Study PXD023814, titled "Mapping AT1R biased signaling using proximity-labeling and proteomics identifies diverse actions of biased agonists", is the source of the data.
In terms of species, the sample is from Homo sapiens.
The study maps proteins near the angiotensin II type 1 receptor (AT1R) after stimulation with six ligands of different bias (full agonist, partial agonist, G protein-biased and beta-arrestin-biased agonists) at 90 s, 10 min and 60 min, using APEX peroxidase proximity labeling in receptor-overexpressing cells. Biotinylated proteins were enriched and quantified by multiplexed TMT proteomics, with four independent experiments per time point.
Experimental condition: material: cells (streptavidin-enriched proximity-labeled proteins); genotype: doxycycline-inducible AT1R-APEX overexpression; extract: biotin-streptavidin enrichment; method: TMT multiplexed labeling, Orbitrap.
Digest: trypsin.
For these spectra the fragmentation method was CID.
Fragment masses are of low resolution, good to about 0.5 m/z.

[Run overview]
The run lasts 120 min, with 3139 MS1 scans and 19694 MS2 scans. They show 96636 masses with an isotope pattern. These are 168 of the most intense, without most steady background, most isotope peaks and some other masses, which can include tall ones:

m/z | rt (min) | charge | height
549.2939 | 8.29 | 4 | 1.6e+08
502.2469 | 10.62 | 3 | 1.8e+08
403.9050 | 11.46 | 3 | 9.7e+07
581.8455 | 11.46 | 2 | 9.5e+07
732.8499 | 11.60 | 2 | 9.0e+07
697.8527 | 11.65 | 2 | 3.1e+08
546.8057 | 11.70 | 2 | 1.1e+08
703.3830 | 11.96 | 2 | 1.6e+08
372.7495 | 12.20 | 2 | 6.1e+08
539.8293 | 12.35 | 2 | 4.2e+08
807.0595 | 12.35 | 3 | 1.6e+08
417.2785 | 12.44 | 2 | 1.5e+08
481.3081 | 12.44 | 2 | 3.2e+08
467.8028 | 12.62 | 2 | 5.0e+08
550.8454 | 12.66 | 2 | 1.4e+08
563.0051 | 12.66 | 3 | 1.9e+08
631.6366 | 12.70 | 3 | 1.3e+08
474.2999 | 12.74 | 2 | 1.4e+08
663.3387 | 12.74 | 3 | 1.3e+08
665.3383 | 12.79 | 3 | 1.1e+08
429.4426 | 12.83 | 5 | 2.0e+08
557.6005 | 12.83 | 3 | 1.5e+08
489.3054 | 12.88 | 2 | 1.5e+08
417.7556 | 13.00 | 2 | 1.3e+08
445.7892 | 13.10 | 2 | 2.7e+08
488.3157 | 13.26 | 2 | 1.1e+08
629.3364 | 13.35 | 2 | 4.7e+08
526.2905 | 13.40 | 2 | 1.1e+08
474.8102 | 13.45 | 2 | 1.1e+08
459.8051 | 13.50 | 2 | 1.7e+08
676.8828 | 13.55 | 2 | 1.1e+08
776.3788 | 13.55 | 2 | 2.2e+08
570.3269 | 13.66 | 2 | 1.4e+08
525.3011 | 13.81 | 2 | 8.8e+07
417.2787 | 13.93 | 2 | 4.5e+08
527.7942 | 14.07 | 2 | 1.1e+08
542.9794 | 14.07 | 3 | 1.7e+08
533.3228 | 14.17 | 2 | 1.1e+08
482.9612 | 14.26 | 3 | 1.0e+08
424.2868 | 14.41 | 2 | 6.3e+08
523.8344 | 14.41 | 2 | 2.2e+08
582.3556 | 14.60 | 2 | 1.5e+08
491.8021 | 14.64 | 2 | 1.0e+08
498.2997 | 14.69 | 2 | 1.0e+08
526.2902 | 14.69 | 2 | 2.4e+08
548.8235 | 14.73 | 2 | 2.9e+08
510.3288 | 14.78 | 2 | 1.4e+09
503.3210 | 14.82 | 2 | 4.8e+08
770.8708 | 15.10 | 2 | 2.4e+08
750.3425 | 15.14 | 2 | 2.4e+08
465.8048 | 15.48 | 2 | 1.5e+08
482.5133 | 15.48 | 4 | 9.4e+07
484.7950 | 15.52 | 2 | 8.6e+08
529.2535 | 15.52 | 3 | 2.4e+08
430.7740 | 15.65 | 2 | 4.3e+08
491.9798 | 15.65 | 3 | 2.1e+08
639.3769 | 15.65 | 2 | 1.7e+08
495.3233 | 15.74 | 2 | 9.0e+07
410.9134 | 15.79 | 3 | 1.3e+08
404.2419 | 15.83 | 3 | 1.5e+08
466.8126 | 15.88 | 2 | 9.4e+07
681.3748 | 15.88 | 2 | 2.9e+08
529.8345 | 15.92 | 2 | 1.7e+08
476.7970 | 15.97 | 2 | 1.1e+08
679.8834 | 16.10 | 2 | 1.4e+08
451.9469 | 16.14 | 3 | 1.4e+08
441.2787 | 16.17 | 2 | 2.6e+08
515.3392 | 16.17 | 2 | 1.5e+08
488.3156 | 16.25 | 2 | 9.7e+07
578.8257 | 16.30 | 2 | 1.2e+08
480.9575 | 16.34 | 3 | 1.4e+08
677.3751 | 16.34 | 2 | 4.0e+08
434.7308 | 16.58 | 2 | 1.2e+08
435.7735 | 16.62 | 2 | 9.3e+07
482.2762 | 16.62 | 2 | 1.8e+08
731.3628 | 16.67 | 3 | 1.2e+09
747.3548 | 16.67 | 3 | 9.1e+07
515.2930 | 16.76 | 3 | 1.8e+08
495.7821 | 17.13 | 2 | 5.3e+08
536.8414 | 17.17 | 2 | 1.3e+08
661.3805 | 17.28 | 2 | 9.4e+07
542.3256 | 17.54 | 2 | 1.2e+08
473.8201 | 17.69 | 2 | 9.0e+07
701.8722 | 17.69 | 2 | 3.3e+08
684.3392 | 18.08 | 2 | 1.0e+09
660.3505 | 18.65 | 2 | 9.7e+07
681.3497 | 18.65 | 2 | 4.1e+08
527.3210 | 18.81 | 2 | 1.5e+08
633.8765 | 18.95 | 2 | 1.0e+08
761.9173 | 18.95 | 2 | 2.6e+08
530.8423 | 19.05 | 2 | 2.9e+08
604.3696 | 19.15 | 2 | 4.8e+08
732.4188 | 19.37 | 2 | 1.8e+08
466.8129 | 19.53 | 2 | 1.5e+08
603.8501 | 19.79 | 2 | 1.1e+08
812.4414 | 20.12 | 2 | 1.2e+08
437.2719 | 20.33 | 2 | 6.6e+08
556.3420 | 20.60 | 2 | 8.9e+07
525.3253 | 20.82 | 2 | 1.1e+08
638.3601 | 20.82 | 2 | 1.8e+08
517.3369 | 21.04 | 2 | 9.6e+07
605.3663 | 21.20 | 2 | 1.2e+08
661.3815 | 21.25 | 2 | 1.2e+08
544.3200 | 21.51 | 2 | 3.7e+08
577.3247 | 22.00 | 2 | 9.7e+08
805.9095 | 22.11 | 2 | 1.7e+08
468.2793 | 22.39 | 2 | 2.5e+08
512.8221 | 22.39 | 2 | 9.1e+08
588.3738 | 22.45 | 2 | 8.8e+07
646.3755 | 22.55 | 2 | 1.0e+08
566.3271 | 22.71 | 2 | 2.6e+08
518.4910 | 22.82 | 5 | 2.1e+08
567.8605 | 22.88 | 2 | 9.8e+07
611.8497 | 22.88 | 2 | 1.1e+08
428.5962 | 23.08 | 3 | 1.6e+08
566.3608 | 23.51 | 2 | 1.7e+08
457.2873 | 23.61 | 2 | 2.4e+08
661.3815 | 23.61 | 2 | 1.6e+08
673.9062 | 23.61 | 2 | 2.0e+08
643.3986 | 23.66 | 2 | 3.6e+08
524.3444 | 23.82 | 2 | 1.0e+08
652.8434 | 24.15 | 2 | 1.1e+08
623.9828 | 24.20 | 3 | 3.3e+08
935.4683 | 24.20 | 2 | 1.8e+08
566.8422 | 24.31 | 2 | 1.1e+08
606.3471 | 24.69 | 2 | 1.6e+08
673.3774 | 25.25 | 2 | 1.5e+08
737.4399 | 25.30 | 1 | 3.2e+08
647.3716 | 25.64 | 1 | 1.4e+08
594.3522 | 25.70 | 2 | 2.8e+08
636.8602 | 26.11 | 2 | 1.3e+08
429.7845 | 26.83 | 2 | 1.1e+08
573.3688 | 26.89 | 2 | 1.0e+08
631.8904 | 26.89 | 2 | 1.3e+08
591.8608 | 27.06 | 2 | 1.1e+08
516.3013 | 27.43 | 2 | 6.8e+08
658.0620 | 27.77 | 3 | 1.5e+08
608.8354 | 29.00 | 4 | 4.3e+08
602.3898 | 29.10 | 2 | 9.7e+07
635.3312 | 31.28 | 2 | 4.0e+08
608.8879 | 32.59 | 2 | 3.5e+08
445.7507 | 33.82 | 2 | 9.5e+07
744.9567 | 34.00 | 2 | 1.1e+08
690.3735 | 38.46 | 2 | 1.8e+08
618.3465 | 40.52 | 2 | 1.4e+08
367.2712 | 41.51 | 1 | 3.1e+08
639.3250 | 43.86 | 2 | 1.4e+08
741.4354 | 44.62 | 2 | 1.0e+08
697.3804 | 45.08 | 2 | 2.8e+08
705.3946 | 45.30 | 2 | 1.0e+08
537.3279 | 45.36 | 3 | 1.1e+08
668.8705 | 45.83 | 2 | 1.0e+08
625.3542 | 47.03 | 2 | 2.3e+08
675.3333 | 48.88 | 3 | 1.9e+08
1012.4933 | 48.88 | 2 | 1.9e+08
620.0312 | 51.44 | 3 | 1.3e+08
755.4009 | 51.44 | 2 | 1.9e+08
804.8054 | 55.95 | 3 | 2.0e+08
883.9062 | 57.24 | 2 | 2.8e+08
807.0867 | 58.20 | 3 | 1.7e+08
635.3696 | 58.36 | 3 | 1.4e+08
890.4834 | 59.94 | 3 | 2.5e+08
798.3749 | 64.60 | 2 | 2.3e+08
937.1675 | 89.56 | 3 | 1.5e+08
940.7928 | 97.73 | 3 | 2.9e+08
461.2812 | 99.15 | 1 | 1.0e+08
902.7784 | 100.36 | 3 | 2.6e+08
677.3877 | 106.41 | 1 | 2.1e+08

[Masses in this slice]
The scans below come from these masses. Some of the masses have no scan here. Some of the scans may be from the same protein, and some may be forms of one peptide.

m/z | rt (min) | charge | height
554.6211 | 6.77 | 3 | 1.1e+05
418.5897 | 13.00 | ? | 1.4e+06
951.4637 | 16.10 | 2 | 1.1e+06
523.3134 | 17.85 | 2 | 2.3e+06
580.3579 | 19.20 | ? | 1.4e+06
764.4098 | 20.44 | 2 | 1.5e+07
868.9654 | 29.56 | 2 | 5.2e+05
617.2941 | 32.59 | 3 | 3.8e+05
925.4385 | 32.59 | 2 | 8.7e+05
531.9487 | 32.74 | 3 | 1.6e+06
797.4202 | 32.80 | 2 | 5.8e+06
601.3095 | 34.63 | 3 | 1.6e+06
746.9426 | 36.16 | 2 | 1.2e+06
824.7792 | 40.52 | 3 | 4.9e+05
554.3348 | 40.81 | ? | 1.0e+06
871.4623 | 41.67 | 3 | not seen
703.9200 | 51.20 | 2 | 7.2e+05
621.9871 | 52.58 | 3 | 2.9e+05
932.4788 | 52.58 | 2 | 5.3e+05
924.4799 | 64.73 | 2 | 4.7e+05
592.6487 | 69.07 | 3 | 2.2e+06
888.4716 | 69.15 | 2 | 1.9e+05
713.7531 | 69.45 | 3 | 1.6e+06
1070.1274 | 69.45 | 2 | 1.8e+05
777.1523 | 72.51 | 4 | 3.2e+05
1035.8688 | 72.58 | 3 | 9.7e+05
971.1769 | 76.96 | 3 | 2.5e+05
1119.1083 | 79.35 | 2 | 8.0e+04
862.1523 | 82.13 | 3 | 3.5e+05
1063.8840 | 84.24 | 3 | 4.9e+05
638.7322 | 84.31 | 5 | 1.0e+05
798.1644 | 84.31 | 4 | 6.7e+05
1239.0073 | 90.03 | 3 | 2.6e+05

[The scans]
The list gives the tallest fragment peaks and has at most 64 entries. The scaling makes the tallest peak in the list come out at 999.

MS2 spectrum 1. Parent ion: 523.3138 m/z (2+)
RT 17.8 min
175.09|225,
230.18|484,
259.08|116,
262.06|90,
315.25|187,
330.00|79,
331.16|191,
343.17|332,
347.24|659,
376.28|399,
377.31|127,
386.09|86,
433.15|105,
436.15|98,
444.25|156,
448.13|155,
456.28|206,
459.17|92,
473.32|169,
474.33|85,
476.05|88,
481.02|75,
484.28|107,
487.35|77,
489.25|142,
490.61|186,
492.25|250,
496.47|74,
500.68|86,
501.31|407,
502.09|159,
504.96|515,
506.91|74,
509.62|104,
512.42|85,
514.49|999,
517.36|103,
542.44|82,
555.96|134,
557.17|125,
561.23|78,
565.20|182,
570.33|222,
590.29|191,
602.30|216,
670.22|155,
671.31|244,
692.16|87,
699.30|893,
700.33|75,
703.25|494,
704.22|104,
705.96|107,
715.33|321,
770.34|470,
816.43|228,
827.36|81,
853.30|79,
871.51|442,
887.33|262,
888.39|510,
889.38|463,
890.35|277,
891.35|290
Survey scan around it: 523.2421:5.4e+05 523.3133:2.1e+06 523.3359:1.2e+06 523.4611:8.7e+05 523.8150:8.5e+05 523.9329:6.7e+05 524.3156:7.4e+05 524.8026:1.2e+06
What it could be: {"(tmt)-LLNEATR": "98%"}
Peak annotations: y(1) 175.09 | y(2)-NH3 259.08 | a(1) 315.25 | y(3)-NH3 330.00 | b(1) 343.17 | y(3) 347.24 | b(2) 456.28 | y(4)-NH3 459.17 | y(4) 476.05 | prec-H2O^2+ 514.49 | a(3) 542.44 | b(3) 570.33 | y(5) 590.29 | b(4) 699.30 | b(4) iso1 700.33 | y(6) 703.25 | y(6) iso1 704.22 | b(5) 770.34 | b(6)-H2O 853.30 | b(6) 871.51

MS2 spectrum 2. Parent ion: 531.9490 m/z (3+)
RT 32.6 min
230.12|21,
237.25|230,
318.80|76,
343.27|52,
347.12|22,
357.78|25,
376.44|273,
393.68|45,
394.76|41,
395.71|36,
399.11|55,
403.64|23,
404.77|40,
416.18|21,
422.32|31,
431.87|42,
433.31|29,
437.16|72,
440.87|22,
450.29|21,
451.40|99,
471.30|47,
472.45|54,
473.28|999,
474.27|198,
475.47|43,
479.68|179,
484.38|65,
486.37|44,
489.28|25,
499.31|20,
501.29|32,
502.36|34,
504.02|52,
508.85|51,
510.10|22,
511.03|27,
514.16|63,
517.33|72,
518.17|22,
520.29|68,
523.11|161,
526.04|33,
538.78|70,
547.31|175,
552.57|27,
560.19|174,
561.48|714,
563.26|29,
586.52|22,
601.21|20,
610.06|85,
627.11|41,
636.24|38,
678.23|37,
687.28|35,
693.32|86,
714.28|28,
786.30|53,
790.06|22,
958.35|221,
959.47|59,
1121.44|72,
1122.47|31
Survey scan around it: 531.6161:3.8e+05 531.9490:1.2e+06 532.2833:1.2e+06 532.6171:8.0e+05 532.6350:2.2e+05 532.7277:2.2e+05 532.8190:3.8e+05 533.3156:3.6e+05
What it could be: {"(tmt)-SGWPEGDYPK(tmt)": "99%"}
Peak annotations: y(2)^2+ 237.25 | y(4)^2+ 376.44 | b(5)^2+ 393.68 | y(5)^2+ 404.77 | y(2) 473.28 | y(2) iso1 474.27 | b(7)^2+ 479.68 | b(3) 560.19 | b(8)^2+ 561.48 | b(9)^2+ 610.06 | y(3) 636.24 | b(5) 786.30 | b(7) 958.35 | b(7) iso1 959.47 | b(8) 1121.44 | b(8) iso1 1122.47

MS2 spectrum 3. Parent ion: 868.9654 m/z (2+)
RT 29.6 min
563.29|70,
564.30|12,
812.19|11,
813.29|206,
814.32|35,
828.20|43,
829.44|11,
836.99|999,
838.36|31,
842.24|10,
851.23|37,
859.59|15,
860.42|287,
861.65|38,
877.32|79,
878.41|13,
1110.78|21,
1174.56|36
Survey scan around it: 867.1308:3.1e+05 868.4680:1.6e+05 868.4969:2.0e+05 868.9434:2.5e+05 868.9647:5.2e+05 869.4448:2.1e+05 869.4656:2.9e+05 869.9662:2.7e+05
What it could be: {"(tmt)-M(ox)ISNADPSIPPPPR": "60%"}
Peak annotations: y(5) 563.29 | y(5) iso1 564.30 | y(8) or b(6)-NH3 860.42 | b(6) 877.32 | b(6) iso1 878.41 | b(9) 1174.56

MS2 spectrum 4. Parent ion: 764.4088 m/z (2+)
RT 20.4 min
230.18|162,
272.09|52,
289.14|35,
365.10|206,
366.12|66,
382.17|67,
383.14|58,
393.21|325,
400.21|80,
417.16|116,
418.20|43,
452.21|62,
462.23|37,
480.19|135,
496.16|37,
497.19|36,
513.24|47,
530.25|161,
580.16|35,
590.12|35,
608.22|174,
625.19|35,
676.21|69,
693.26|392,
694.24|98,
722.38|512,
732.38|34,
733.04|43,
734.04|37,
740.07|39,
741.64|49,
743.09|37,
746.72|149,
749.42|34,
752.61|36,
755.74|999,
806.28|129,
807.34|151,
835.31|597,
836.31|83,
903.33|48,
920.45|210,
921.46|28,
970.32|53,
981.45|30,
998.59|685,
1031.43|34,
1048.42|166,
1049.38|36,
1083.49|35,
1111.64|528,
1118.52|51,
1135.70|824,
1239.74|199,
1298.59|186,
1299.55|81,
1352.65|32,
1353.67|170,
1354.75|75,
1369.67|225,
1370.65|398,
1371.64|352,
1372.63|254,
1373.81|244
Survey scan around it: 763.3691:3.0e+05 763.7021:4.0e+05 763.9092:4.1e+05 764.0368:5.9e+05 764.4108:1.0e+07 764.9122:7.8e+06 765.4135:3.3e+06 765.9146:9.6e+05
What it could be: {"(tmt)-YSQNIYIQNR": "99%"}
Peak annotations: y(2)-NH3 272.09 | y(2) 289.14 | a(1) 365.10 | b(1) 393.21 | y(3)-NH3 400.21 | y(3) 417.16 | y(3) iso1 418.20 | a(2) 452.21 | b(2)-H2O 462.23 | b(2) 480.19 | y(4)-NH3 513.24 | y(4) 530.25 | a(3) 580.16 | b(3)-H2O 590.12 | b(3) 608.22 | y(5)-NH3 676.21 | y(5) 693.26 | b(4) 722.38 | prec-H2O^2+ 755.74 | y(6) 806.28 | a(5) 807.34 | b(5) 835.31 | b(5) iso1 836.31 | y(7)-NH3 903.33 | y(7) 920.45 | y(7) iso1 921.46 | b(6)-NH3 981.45 | b(6) 998.59 | y(8)-NH3 1031.43 | y(8) 1048.42 | y(8) iso1 1049.38 | a(7) 1083.49 | b(7) 1111.64 | y(9)-NH3 1118.52 | y(9) 1135.70 | b(8) 1239.74 | b(9) 1353.67 | b(9) iso1 1354.75

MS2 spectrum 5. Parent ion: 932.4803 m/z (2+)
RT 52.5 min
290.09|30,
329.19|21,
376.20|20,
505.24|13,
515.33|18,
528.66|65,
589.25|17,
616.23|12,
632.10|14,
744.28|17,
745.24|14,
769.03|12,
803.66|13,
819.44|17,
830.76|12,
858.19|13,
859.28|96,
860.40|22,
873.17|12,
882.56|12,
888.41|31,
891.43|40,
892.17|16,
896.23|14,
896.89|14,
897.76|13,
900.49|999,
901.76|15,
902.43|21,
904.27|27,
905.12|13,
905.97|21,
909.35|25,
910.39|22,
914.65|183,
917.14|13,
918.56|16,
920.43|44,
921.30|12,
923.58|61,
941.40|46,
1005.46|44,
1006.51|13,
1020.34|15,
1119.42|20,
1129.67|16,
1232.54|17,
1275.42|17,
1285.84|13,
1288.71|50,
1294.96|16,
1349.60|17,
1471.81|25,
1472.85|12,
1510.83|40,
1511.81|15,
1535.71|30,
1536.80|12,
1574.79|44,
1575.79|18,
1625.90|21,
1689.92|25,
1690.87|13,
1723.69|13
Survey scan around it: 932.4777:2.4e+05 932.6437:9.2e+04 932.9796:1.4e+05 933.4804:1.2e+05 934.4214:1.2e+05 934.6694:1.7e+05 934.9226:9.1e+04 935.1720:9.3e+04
What it could be: {"(tmt)-VWTQDM(ox)ILQVDDR": "90%"}
Peak annotations: y(2) 290.09 | b(1) 329.19 | b(5) 859.28 | b(5) iso1 860.40 | prec-H2O^2+ 923.58 | y(8) 1005.46 | b(7) 1119.42 | y(12) 1535.71 | y(12) iso1 1536.80 | b(11) 1574.79 | b(11) iso1 1575.79 | b(12) 1689.92 | b(12) iso1 1690.87

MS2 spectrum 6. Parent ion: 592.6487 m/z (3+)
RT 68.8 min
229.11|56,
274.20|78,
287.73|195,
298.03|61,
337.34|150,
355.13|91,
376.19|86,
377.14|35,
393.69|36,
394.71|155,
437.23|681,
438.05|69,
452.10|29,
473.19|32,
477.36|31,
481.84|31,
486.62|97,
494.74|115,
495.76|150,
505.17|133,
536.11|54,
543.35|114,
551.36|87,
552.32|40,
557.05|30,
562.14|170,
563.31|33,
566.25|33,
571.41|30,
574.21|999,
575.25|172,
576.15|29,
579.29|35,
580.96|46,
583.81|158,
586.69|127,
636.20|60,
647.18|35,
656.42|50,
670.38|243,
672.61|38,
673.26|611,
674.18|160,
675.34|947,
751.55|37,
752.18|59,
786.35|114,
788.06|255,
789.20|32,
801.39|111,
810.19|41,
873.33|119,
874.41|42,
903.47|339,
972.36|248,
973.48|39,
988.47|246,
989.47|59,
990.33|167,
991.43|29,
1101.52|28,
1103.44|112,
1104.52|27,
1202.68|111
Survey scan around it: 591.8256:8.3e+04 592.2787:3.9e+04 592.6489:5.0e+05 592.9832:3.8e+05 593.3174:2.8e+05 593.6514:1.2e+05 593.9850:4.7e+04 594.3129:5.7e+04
What it could be: {"(tmt)-C(cam)DGLIDSLVHYVR": "99%"}
Peak annotations: y(2) 274.20 | y(4)^2+ 287.73 | y(5)^2+ 337.34 | y(6)^2+ 393.69 | b(5)^2+ 394.71 | y(3) or y(7)^2+ 437.23 | b(6)^2+ 452.10 | y(8)^2+ 494.74 | b(7)^2+ 495.76 | b(2) 505.17 | b(8)-H2O^2+ 543.35 | y(9)^2+ 551.36 | b(3) 562.14 | b(3) iso1 563.31 | y(4) 574.21 | y(4) iso1 575.25 | prec-H2O^3+ 586.69 | y(11)^2+ 636.20 | b(10)^2+ 670.38 | y(5) 673.26 | y(5) iso1 674.18 | b(4) 675.34 | y(6) 786.35 | b(12)^2+ 801.39 | y(7) 873.33 | y(7) iso1 874.41 | b(6) 903.47 | b(7)-H2O 972.36 | b(7)-H2O iso1 973.48 | y(8) 988.47 | y(8) iso1 989.47 | b(7) 990.33 | b(7) iso1 991.43 | y(9) 1101.52 | b(8) 1103.44 | b(8) iso1 1104.52 | b(9) 1202.68

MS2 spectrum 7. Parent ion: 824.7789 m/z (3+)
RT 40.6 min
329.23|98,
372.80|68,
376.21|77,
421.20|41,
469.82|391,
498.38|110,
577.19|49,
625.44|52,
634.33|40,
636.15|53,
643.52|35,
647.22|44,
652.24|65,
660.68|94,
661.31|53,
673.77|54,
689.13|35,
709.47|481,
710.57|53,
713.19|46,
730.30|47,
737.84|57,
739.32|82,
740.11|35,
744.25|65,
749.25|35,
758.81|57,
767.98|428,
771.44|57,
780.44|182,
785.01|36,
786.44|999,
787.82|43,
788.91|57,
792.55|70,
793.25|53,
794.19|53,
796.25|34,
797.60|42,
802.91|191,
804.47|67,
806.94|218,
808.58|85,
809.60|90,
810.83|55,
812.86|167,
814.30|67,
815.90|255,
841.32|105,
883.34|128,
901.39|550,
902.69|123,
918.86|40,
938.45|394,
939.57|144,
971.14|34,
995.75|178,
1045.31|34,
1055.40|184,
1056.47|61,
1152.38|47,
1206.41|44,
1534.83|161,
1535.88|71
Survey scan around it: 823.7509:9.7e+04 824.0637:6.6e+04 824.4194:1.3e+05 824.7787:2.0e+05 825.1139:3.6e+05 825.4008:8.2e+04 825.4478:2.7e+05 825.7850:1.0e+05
What it could be: {"(tmt)-VPASETSPGPPPMGPPPPSSK(tmt)": "99%"}
Peak annotations: b(1) 329.23 | y(5)^2+ 372.80 | y(1) 376.21 | y(6)^2+ 421.20 | y(7)^2+ 469.82 | y(8)^2+ 498.38 | b(11)^2+ 625.44 | y(4) 647.22 | y(11)^2+ 660.68 | b(12)^2+ 673.77 | y(12)^2+ 709.47 | b(5) 713.19 | b(13)-H2O^2+ 730.30 | y(13)^2+ 737.84 | b(13)^2+ 739.32 | y(5) 744.25 | b(14)-H2O^2+ 758.81 | b(14)^2+ 767.98 | y(14)^2+ 786.44 | b(6) 814.30 | y(6) 841.32 | b(7)-H2O 883.34 | b(7) 901.39 | y(7) 938.45 | y(7) iso1 939.57 | y(8) 995.75 | b(9) 1055.40 | b(9) iso1 1056.47 | b(10) 1152.38 | b(14) 1534.83 | b(14) iso1 1535.88

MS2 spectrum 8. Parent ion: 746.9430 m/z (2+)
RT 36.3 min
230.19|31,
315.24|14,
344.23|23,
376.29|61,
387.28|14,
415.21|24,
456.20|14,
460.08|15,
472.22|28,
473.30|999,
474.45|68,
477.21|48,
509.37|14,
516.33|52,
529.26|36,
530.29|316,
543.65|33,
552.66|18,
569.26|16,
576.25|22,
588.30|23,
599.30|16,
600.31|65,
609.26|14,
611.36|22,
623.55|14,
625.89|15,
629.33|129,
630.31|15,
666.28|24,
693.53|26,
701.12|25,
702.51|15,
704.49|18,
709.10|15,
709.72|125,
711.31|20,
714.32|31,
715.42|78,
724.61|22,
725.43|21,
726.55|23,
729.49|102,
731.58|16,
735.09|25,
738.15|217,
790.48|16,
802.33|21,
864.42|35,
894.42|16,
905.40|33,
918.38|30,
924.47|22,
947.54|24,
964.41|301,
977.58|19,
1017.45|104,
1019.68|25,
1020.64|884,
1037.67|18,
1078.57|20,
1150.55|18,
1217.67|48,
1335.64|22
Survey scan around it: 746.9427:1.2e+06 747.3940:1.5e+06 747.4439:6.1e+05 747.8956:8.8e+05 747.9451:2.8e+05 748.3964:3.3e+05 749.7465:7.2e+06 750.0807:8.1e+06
What it could be: {"(tmt)-NATIIYDPK(tmt)": "99%"}
Peak annotations: b(1) 344.23 | y(1) 376.29 | a(2) 387.28 | b(2) 415.21 | y(2) 473.30 | y(2) iso1 474.45 | b(3) 516.33 | y(3) 588.30 | b(4)-H2O 611.36 | b(4) 629.33 | b(4) iso1 630.31 | prec-H2O^2+ 738.15 | y(5) 864.42 | b(6) 905.40 | b(7) 1020.64

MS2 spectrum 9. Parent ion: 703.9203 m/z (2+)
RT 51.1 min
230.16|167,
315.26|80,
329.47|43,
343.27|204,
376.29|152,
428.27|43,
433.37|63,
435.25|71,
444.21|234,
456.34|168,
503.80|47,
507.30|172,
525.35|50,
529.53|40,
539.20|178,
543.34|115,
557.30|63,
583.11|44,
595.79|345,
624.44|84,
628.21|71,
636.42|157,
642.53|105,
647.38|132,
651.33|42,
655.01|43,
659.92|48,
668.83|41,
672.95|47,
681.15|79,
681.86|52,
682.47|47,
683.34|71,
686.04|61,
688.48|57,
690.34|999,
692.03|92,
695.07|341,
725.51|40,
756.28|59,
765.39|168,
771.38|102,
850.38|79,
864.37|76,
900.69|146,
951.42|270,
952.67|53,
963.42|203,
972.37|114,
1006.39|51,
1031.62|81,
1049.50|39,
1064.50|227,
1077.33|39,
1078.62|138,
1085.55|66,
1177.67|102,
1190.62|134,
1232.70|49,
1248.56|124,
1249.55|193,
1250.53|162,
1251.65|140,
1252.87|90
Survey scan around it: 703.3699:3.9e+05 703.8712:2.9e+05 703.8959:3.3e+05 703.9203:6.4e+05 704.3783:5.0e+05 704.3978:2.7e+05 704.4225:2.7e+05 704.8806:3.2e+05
What it could be: {"(tmt)-LISVEEMK(tmt)": "99%"}
Peak annotations: a(1) 315.26 | b(1) 343.27 | y(1) 376.29 | a(2) 428.27 | b(2) 456.34 | y(2) 507.30 | b(3)-H2O 525.35 | b(3) 543.34 | b(4)-H2O 624.44 | y(3) 636.42 | b(4) 642.53 | prec-H2O^2+ 695.07 | y(4) 765.39 | b(5) 771.38 | y(5) 864.37 | y(6) 951.42 | b(7) 1031.62 | y(7) 1064.50

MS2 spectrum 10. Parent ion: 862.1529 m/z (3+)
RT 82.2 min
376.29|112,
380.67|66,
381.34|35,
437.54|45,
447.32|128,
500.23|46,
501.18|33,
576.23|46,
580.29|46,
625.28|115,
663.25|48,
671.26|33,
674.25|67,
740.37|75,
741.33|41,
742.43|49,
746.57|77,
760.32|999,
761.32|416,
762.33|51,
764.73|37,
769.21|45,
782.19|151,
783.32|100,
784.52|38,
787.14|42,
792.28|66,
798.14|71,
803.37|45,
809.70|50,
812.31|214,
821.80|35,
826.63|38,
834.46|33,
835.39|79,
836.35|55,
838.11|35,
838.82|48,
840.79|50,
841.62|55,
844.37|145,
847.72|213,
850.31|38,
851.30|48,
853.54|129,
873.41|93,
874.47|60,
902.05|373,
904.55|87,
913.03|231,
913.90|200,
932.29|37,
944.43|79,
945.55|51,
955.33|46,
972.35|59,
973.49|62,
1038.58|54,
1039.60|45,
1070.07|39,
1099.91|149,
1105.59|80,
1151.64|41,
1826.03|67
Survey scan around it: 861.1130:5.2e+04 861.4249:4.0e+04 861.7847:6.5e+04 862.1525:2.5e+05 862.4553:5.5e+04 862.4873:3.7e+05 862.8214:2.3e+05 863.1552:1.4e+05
What it could be: {"TVLGQQILGQLDSSSLALPSEAK(tmt)": "99%"}
Peak annotations: y(1) 376.29 | y(5)^2+ 380.67 | y(2) 447.32 | b(12)-H2O^2+ or b(12)-NH3^2+ 625.28 | y(4) 663.25 | b(7) 740.37 | b(7) iso1 741.33 | y(5)-H2O 742.43 | y(5) 760.32 | y(5) iso1 761.32 | b(16)-H2O^2+ or b(16)-NH3^2+ 812.31 | b(8)-H2O 835.39 | y(14)^2+ 838.11 | b(17)-H2O^2+ 847.72 | b(8) 853.54 | y(6) 873.41 | y(6) iso1 874.47 | b(18)^2+ 913.03 | y(7) 944.43 | y(7) iso1 945.55 | b(10) 1038.58 | b(22)^2+ 1105.59 | b(11) 1151.64

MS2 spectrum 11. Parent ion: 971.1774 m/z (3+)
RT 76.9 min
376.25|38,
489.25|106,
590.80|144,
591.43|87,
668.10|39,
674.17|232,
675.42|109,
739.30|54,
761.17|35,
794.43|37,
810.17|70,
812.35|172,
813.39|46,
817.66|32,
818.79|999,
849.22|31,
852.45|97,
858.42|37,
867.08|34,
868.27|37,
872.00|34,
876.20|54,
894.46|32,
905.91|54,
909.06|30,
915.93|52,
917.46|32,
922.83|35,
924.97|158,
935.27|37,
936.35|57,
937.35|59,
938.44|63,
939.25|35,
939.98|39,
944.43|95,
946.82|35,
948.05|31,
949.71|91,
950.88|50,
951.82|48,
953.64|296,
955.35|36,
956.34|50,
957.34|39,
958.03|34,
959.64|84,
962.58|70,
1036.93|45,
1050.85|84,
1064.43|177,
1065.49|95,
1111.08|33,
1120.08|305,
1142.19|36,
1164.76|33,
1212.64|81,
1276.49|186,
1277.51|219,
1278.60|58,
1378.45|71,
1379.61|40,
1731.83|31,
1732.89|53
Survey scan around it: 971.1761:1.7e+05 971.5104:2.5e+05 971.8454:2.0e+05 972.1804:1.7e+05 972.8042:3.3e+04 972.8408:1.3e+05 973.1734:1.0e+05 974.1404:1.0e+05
What it could be: {"(tmt)-NASGDSGFVPN(deam)NILDIVRPPESGLGR": "65%", "(tmt)-NASGDSGFVPNN(deam)ILDIVRPPESGLGR": "15%"}
The peaks do not settle the modification site.
Peak annotations for the first candidate: y(5) 489.25 | y(11)^2+ 590.80 | b(5) 674.17 | y(8)-H2O 794.43 | y(8) 812.35 | y(8) iso1 813.39 | y(15)^2+ 818.79 | y(16)^2+ 876.20 | b(16)^2+ 922.83 | y(17)^2+ 924.97 | a(8) 937.35 | b(18)^2+ 1050.85 | b(9) 1064.43 | b(9) iso1 1065.49 | y(21)^2+ 1120.08 | b(11) 1276.49 | b(15) 1731.83 | y(16)-H2O 1732.89

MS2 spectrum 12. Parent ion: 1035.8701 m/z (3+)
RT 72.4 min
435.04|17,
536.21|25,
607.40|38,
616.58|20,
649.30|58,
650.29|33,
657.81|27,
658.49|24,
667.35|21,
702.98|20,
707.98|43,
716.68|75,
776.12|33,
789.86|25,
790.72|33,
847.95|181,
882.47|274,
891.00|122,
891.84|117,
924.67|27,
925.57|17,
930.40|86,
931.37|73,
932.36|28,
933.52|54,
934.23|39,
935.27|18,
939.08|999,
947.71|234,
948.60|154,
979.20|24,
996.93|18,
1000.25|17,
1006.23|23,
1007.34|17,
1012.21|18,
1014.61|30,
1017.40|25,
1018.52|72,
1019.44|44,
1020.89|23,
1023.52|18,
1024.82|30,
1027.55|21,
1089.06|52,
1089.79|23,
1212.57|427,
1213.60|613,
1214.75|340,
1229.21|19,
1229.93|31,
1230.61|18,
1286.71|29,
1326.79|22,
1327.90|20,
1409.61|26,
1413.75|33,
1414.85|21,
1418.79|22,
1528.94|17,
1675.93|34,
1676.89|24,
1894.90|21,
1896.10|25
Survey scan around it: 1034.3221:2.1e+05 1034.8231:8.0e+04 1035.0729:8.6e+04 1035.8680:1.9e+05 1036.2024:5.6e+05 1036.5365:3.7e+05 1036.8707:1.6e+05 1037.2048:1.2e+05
What it could be: {"(tmt)-QYQHGSVSDTVFDSIPANPALLTYPR": "90%"}
Peak annotations: y(4) 536.21 | b(12)^2+ 789.86 | b(14)^2+ 891.00 | b(6) or y(8) 930.40 | b(15)^2+ 947.71 | y(9)-NH3 1027.55 | y(11) 1212.57 | b(9)-H2O 1213.60 | b(9)-H2O iso1 1214.75

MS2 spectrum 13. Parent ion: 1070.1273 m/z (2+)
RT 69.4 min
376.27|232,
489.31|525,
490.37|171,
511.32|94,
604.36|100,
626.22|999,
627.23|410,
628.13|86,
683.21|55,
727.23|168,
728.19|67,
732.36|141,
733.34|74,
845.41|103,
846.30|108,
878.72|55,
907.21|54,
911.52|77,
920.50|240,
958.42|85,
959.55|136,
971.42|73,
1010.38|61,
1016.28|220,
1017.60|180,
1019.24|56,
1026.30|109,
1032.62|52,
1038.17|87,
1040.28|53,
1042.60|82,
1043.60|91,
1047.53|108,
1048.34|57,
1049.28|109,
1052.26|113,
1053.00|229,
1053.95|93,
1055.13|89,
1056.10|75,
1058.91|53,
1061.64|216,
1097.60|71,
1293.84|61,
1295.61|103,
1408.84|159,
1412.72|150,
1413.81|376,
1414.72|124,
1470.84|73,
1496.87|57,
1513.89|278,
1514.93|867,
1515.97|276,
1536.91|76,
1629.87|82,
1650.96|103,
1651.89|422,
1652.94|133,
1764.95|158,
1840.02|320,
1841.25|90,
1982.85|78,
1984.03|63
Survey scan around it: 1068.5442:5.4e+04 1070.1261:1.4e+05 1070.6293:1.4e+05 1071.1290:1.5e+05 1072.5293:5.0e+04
What it could be: {"(tmt)-APIDTPTQQLIQDIK(tmt)": "99%"}
Peak annotations: y(1) 376.27 | y(2) 489.31 | y(2) iso1 490.37 | b(3) 511.32 | y(3) 604.36 | b(4) 626.22 | b(4) iso1 627.23 | b(5) 727.23 | b(5) iso1 728.19 | y(4) 732.36 | y(4) iso1 733.34 | y(5) 845.41 | y(14)^2+ 920.50 | y(6) 958.42 | y(10) 1412.72 | y(11)-NH3 1496.87 | y(11) 1513.89 | b(13) 1650.96

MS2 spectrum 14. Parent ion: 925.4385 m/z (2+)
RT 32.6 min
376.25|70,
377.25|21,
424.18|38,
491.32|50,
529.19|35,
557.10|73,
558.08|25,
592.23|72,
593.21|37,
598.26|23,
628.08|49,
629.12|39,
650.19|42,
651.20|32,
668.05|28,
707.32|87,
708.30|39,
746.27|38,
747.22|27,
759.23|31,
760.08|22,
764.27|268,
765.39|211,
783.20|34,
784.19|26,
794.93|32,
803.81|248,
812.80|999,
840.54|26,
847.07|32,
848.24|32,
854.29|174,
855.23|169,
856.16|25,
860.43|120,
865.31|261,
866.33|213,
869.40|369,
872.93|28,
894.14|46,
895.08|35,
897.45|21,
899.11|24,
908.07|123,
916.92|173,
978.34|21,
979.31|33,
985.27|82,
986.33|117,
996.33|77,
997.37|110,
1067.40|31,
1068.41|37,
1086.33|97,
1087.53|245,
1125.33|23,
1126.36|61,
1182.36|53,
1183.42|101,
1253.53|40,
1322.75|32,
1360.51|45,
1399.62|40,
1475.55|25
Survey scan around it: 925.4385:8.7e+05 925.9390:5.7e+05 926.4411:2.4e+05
What it could be: {"(ac)-ALPQSEDAMTGDTDK(tmt)": "99%"}
Peak annotations: y(1) 376.25 | y(1) iso1 377.25 | a(4) 424.18 | y(2) 491.32 | y(3) 592.23 | y(3) iso1 593.21 | b(6)-H2O 650.19 | y(4) 707.32 | y(4) iso1 708.30 | y(5)-H2O 746.27 | y(5) 764.27 | b(7) 783.20 | y(13)^2+ 812.80 | b(8) 854.29 | y(6) 865.31 | y(14)^2+ 869.40 | y(7)-H2O 978.34 | y(7)-NH3 979.31 | b(9) 985.27 | y(7) 996.33 | y(8) 1067.40 | b(10)-H2O 1068.41 | b(10) 1086.33 | b(11)-H2O 1125.33 | b(11)-NH3 1126.36 | y(9) 1182.36

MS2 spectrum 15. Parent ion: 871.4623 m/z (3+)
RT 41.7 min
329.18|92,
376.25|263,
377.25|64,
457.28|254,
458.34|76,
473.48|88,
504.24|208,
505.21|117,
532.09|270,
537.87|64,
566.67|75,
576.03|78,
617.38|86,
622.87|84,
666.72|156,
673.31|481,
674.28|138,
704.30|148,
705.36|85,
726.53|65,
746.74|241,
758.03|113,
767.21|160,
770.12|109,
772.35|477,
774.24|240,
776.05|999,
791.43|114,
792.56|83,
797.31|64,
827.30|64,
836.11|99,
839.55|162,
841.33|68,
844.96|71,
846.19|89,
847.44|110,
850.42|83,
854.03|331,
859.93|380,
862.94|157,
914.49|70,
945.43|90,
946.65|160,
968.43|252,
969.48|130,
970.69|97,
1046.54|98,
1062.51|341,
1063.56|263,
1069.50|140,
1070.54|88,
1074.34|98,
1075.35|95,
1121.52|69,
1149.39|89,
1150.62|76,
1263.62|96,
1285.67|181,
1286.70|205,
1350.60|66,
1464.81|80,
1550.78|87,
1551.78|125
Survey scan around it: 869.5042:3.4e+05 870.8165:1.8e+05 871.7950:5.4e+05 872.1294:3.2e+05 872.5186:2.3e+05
What it could be: {"(tmt)-VSITSEVESTSNSPSSSSLQK(tmt)": "99%"}
Peak annotations: b(1) 329.18 | y(1) 376.25 | y(1) iso1 377.25 | y(2) 504.24 | b(8)^2+ 537.87 | y(3) 617.38 | b(10)-H2O^2+ 622.87 | y(4) 704.30 | y(4) iso1 705.36 | y(12)^2+ 726.53 | y(13)^2+ 770.12 | b(13)^2+ 776.05 | y(5) 791.43 | b(7) 945.43 | y(8) 1062.51 | y(8) iso1 1063.56 | b(8) 1074.34 | y(9) 1149.39 | y(10) 1263.62 | y(11) 1350.60 | b(13) 1550.78

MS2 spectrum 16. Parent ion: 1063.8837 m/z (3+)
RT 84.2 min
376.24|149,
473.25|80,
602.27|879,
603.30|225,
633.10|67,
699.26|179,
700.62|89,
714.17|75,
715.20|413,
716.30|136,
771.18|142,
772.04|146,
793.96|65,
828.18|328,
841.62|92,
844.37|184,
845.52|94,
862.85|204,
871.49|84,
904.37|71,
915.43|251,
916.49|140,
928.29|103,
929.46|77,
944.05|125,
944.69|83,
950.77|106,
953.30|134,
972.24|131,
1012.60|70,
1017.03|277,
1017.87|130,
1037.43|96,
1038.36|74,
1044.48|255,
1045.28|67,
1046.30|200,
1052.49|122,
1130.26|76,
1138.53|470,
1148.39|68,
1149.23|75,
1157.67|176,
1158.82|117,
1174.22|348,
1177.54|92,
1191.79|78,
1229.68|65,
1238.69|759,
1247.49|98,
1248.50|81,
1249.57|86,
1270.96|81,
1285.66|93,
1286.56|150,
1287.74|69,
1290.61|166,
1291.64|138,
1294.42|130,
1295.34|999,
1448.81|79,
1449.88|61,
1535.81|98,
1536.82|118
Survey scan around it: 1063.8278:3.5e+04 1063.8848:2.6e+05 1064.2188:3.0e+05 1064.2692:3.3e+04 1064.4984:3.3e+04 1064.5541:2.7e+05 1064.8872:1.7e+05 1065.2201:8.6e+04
What it could be: {"(tmt)-ATENC(cam)VC(cam)ILHNLSYQLEAELPEK(tmt)": "99%"}
Peak annotations: y(1) 376.24 | y(3) 602.27 | y(3) iso1 603.30 | b(10)^2+ 714.17 | y(4) 715.20 | y(4) iso1 716.30 | b(11)^2+ 771.18 | b(12)^2+ 828.18 | y(5) 844.37 | y(5) iso1 845.52 | b(13)-NH3^2+ or b(13)-H2O^2+ 862.85 | b(13)^2+ 871.49 | b(6) 904.37 | y(6) 915.43 | y(6) iso1 916.49 | b(14)-H2O^2+ 944.05 | y(14)^2+ 950.77 | b(14)^2+ 953.30 | b(15)^2+ 1017.03 | y(7) 1044.48 | y(7) iso1 1045.28 | b(7)-H2O 1046.30 | b(17)^2+ 1138.53 | y(8) 1157.67 | y(8) iso1 1158.82 | b(8) 1177.54 | y(9) 1285.66 | b(9) 1290.61 | b(9) iso1 1291.64 | b(20)^2+ 1294.42 | y(10) 1448.81 | y(10) iso1 1449.88 | y(11) 1535.81

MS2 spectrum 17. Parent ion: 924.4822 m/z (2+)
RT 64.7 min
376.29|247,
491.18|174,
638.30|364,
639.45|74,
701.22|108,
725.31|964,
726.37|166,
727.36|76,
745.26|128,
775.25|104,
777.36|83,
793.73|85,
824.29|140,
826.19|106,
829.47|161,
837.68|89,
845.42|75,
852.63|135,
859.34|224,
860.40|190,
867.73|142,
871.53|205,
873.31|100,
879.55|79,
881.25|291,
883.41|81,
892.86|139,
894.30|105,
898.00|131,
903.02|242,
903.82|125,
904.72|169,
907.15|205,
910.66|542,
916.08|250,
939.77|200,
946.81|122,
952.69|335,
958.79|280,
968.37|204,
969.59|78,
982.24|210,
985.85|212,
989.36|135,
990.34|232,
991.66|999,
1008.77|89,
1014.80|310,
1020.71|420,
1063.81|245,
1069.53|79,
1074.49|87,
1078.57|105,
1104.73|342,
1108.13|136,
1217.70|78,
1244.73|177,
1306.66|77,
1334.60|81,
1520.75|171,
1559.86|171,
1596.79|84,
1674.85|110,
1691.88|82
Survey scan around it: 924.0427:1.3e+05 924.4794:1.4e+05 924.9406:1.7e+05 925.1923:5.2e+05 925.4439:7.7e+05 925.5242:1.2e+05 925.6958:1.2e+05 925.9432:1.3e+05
What it could be: {"(tmt)-VWTQDMILQVDDR": "90%"}
Peak annotations: y(6) 745.26 | b(5) 859.34 | y(8) 989.36 | b(6) 990.34 | y(9) 1104.73

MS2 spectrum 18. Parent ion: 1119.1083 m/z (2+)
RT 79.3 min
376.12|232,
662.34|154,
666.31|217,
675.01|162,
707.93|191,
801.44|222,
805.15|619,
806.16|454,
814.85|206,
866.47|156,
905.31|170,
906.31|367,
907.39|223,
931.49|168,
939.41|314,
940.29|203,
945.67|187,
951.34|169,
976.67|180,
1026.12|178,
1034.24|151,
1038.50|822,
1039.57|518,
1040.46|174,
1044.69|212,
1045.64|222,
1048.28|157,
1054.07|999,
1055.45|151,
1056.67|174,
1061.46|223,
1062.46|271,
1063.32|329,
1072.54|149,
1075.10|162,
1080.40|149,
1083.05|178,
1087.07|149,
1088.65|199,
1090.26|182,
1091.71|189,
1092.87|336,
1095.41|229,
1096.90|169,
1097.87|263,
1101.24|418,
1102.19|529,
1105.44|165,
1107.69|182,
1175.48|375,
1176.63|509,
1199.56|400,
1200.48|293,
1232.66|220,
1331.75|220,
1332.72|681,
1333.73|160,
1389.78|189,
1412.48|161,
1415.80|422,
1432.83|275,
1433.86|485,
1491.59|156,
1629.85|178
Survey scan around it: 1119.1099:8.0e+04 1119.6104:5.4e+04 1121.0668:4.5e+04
What it could be: {"(tmt)-DLGPTLLVHGVTPVTC(cam)TDL": "99%"}
Peak annotations: b(11)^2+ 666.31 | y(7) 805.15 | y(8) 906.31 | y(8) iso1 907.39 | b(7) 939.41 | b(7) iso1 940.29 | b(8) 1038.50 | b(8) iso1 1039.57 | y(10) 1062.46 | b(9) 1175.48 | y(11) 1199.56 | y(11) iso1 1200.48 | b(10) 1232.66 | b(11) 1331.75 | b(12) 1432.83

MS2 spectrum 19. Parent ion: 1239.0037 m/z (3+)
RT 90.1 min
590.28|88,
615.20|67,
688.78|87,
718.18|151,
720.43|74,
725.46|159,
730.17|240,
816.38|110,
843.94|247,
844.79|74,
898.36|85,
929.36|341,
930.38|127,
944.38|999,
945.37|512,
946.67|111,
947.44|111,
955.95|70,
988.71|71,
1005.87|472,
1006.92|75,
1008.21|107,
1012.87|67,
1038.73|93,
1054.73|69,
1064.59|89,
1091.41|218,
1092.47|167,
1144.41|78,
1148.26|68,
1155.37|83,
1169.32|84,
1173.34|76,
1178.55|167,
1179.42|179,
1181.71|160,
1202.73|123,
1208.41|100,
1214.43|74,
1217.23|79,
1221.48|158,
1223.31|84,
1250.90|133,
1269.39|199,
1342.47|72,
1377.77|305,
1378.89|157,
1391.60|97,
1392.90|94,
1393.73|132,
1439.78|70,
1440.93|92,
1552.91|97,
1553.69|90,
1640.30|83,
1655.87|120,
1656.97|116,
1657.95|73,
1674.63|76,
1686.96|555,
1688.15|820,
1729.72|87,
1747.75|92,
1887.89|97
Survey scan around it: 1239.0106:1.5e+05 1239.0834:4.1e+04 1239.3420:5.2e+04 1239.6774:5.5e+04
What it could be: {"(tmt)-QESNQIGPEGGILSSTTVPLVQASFPEGALTK(tmt) via the M+1 peak": "80%"}
Peak annotations: y(3) 590.28 | y(5) 718.18 | b(12)^2+ 720.43 | b(5) 816.38 | y(14)^2+ 843.94 | b(6) 929.36 | b(6) iso1 930.38 | y(7) 944.38 | y(7) iso1 945.37 | b(17)-H2O^2+ 955.95 | b(18)-H2O^2+ 1005.87 | y(8) 1091.41 | y(8) iso1 1092.47 | b(21)^2+ 1169.32 | y(9) 1178.55 | y(22)^2+ 1223.31 | b(10) 1269.39 | y(11) 1377.77 | y(11) iso1 1378.89 | y(26)^2+ 1393.73 | b(12) 1439.78 | y(14) 1686.96

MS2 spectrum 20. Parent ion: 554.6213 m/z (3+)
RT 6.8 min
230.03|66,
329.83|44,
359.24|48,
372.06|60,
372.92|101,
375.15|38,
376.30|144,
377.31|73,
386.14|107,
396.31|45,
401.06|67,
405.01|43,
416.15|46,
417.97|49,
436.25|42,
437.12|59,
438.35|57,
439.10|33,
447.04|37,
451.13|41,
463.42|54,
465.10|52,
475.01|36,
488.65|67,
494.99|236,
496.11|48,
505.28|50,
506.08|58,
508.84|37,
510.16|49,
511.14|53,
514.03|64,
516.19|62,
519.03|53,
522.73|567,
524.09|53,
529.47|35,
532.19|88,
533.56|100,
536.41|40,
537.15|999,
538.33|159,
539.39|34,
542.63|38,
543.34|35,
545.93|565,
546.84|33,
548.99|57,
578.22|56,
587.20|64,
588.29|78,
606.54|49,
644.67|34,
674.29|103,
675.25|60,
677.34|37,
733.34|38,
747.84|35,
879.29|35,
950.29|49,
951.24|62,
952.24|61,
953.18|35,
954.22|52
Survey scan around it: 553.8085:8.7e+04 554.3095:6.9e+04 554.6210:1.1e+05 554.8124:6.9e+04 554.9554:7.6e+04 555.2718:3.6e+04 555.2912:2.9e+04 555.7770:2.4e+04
What it could be: {"(tmt)-RNEDEDSPNK(tmt)": "55%"}
Peak annotations: b(4)^2+ 372.92 | y(1) 376.30 | b(1) 386.14 | b(6)^2+ 494.99 | y(4) 674.29 | y(4) iso1 675.25

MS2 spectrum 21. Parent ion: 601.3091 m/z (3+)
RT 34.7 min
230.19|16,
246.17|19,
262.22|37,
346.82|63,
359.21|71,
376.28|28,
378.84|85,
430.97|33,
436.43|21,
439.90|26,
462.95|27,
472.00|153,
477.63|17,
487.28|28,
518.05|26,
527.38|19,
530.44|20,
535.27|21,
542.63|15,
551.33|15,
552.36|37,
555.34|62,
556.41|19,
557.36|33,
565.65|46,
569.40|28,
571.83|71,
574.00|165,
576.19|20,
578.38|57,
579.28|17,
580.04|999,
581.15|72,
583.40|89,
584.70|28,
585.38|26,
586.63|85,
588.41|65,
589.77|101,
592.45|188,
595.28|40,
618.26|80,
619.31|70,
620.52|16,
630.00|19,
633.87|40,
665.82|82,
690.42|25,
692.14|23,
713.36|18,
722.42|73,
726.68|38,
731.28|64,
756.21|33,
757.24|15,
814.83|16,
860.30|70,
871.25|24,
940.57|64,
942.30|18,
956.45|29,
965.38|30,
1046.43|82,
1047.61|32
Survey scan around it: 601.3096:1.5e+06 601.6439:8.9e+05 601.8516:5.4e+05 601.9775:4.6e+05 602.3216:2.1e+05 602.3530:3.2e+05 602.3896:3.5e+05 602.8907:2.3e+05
What it could be: {"(tmt)-AVSMLEADHM(ox)LPSR": "99%"}
Peak annotations: y(2) 262.22 | y(3) 359.21 | y(6)^2+ 378.84 | y(4) or y(8)^2+ 472.00 | b(3) 487.28 | b(9)-H2O^2+ 583.40 | b(9)^2+ 592.45 | b(4) 618.26 | b(10)^2+ 665.82 | b(11)^2+ 722.42 | b(5) 731.28 | y(6) 756.21 | y(6) iso1 757.24 | b(6) 860.30 | y(7) 871.25 | b(8) 1046.43 | b(8) iso1 1047.61

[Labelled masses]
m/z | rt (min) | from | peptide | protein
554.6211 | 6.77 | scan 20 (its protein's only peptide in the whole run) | (tmt)-RNEDEDSPNK(tmt) (uncertain) | RPL31, if the peptide is right (rests on one peptide)
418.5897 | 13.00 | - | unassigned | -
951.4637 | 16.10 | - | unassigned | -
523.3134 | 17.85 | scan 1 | (tmt)-LLNEATR | MYO10 (or a close relative)
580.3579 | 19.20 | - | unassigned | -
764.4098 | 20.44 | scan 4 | (tmt)-YSQNIYIQNR | PKP2
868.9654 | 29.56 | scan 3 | (tmt)-M(ox)ISNADPSIPPPPR (uncertain) | EPS8, if the peptide is right
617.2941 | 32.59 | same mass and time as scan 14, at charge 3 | (ac)-ALPQSEDAMTGDTDK(tmt) | a variant or close relative of ANK3
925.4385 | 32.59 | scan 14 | (ac)-ALPQSEDAMTGDTDK(tmt) | a variant or close relative of ANK3
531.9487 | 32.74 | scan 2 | (tmt)-SGWPEGDYPK(tmt) | PKP2
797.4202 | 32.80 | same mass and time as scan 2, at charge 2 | (tmt)-SGWPEGDYPK(tmt) | PKP2
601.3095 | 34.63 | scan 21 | (tmt)-AVSMLEADHM(ox)LPSR | PKP2
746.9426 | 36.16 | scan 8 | (tmt)-NATIIYDPK(tmt) | ATP7A
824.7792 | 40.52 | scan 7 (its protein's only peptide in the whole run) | (tmt)-VPASETSPGPPPMGPPPPSSK(tmt) | SRA1 (rests on one peptide)
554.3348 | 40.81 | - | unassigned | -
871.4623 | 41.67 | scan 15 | (tmt)-VSITSEVESTSNSPSSSSLQK(tmt) | ATP7A
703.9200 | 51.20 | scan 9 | (tmt)-LISVEEMK(tmt) | ATP7A
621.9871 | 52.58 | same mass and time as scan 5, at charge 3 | (tmt)-VWTQDM(ox)ILQVDDR | EPS8
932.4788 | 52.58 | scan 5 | (tmt)-VWTQDM(ox)ILQVDDR | EPS8
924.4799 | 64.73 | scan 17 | (tmt)-VWTQDMILQVDDR | EPS8
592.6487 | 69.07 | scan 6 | (tmt)-C(cam)DGLIDSLVHYVR | PKP2
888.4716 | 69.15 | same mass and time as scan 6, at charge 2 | (tmt)-C(cam)DGLIDSLVHYVR | PKP2
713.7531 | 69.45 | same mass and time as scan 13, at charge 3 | (tmt)-APIDTPTQQLIQDIK(tmt) | MYO10
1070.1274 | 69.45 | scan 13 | (tmt)-APIDTPTQQLIQDIK(tmt) | MYO10
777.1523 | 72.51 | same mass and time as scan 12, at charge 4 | (tmt)-QYQHGSVSDTVFDSIPANPALLTYPR | PKP2
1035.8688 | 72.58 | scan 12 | (tmt)-QYQHGSVSDTVFDSIPANPALLTYPR | PKP2
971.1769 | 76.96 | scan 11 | (tmt)-NASGDSGFVPN(deam)NILDIVRPPESGLGR (site uncertain) | EPS8
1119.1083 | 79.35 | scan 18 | (tmt)-DLGPTLLVHGVTPVTC(cam)TDL | SLC12A9
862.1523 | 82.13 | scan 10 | TVLGQQILGQLDSSSLALPSEAK(tmt) | PKP2
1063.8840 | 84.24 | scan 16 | (tmt)-ATENC(cam)VC(cam)ILHNLSYQLEAELPEK(tmt) | PKP2
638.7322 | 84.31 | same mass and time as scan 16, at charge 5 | (tmt)-ATENC(cam)VC(cam)ILHNLSYQLEAELPEK(tmt) | PKP2
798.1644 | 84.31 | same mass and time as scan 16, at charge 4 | (tmt)-ATENC(cam)VC(cam)ILHNLSYQLEAELPEK(tmt) | PKP2
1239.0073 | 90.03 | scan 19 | (tmt)-QESNQIGPEGGILSSTTVPLVQASFPEGALTK(tmt) via the M+1 peak (uncertain) | ANK3, if the peptide is right

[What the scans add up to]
- Scans 1 and 13: 2 peptides of Unconventional myosin-X (MYO10, Q9HD67). These scans cover residues 1481-1487 and 1500-1514 of its 2058 residues. 1 of the peptides could also come from a close relative.
- Scans 2, 4, 6, 10, 12, 16 and 21: 7 peptides of Plakophilin-2 (PKP2, Q99959). These scans cover residues 15-37, 220-245, 356-369, 536-545, 579-591 and 603-635 of its 881 residues.
- Scans 5, 11 and 17: 2 peptides of Epidermal growth factor receptor kinase substrate 8 (EPS8, Q12929). These scans cover residues 100-112 and 572-597 of its 822 residues. Scan 3 may belong here too.
- Scans 8, 9 and 15: 3 peptides of Copper-transporting ATPase 1 (ATP7A, Q04656). These scans cover residues 47-55, 219-226 and 345-365 of its 1500 residues.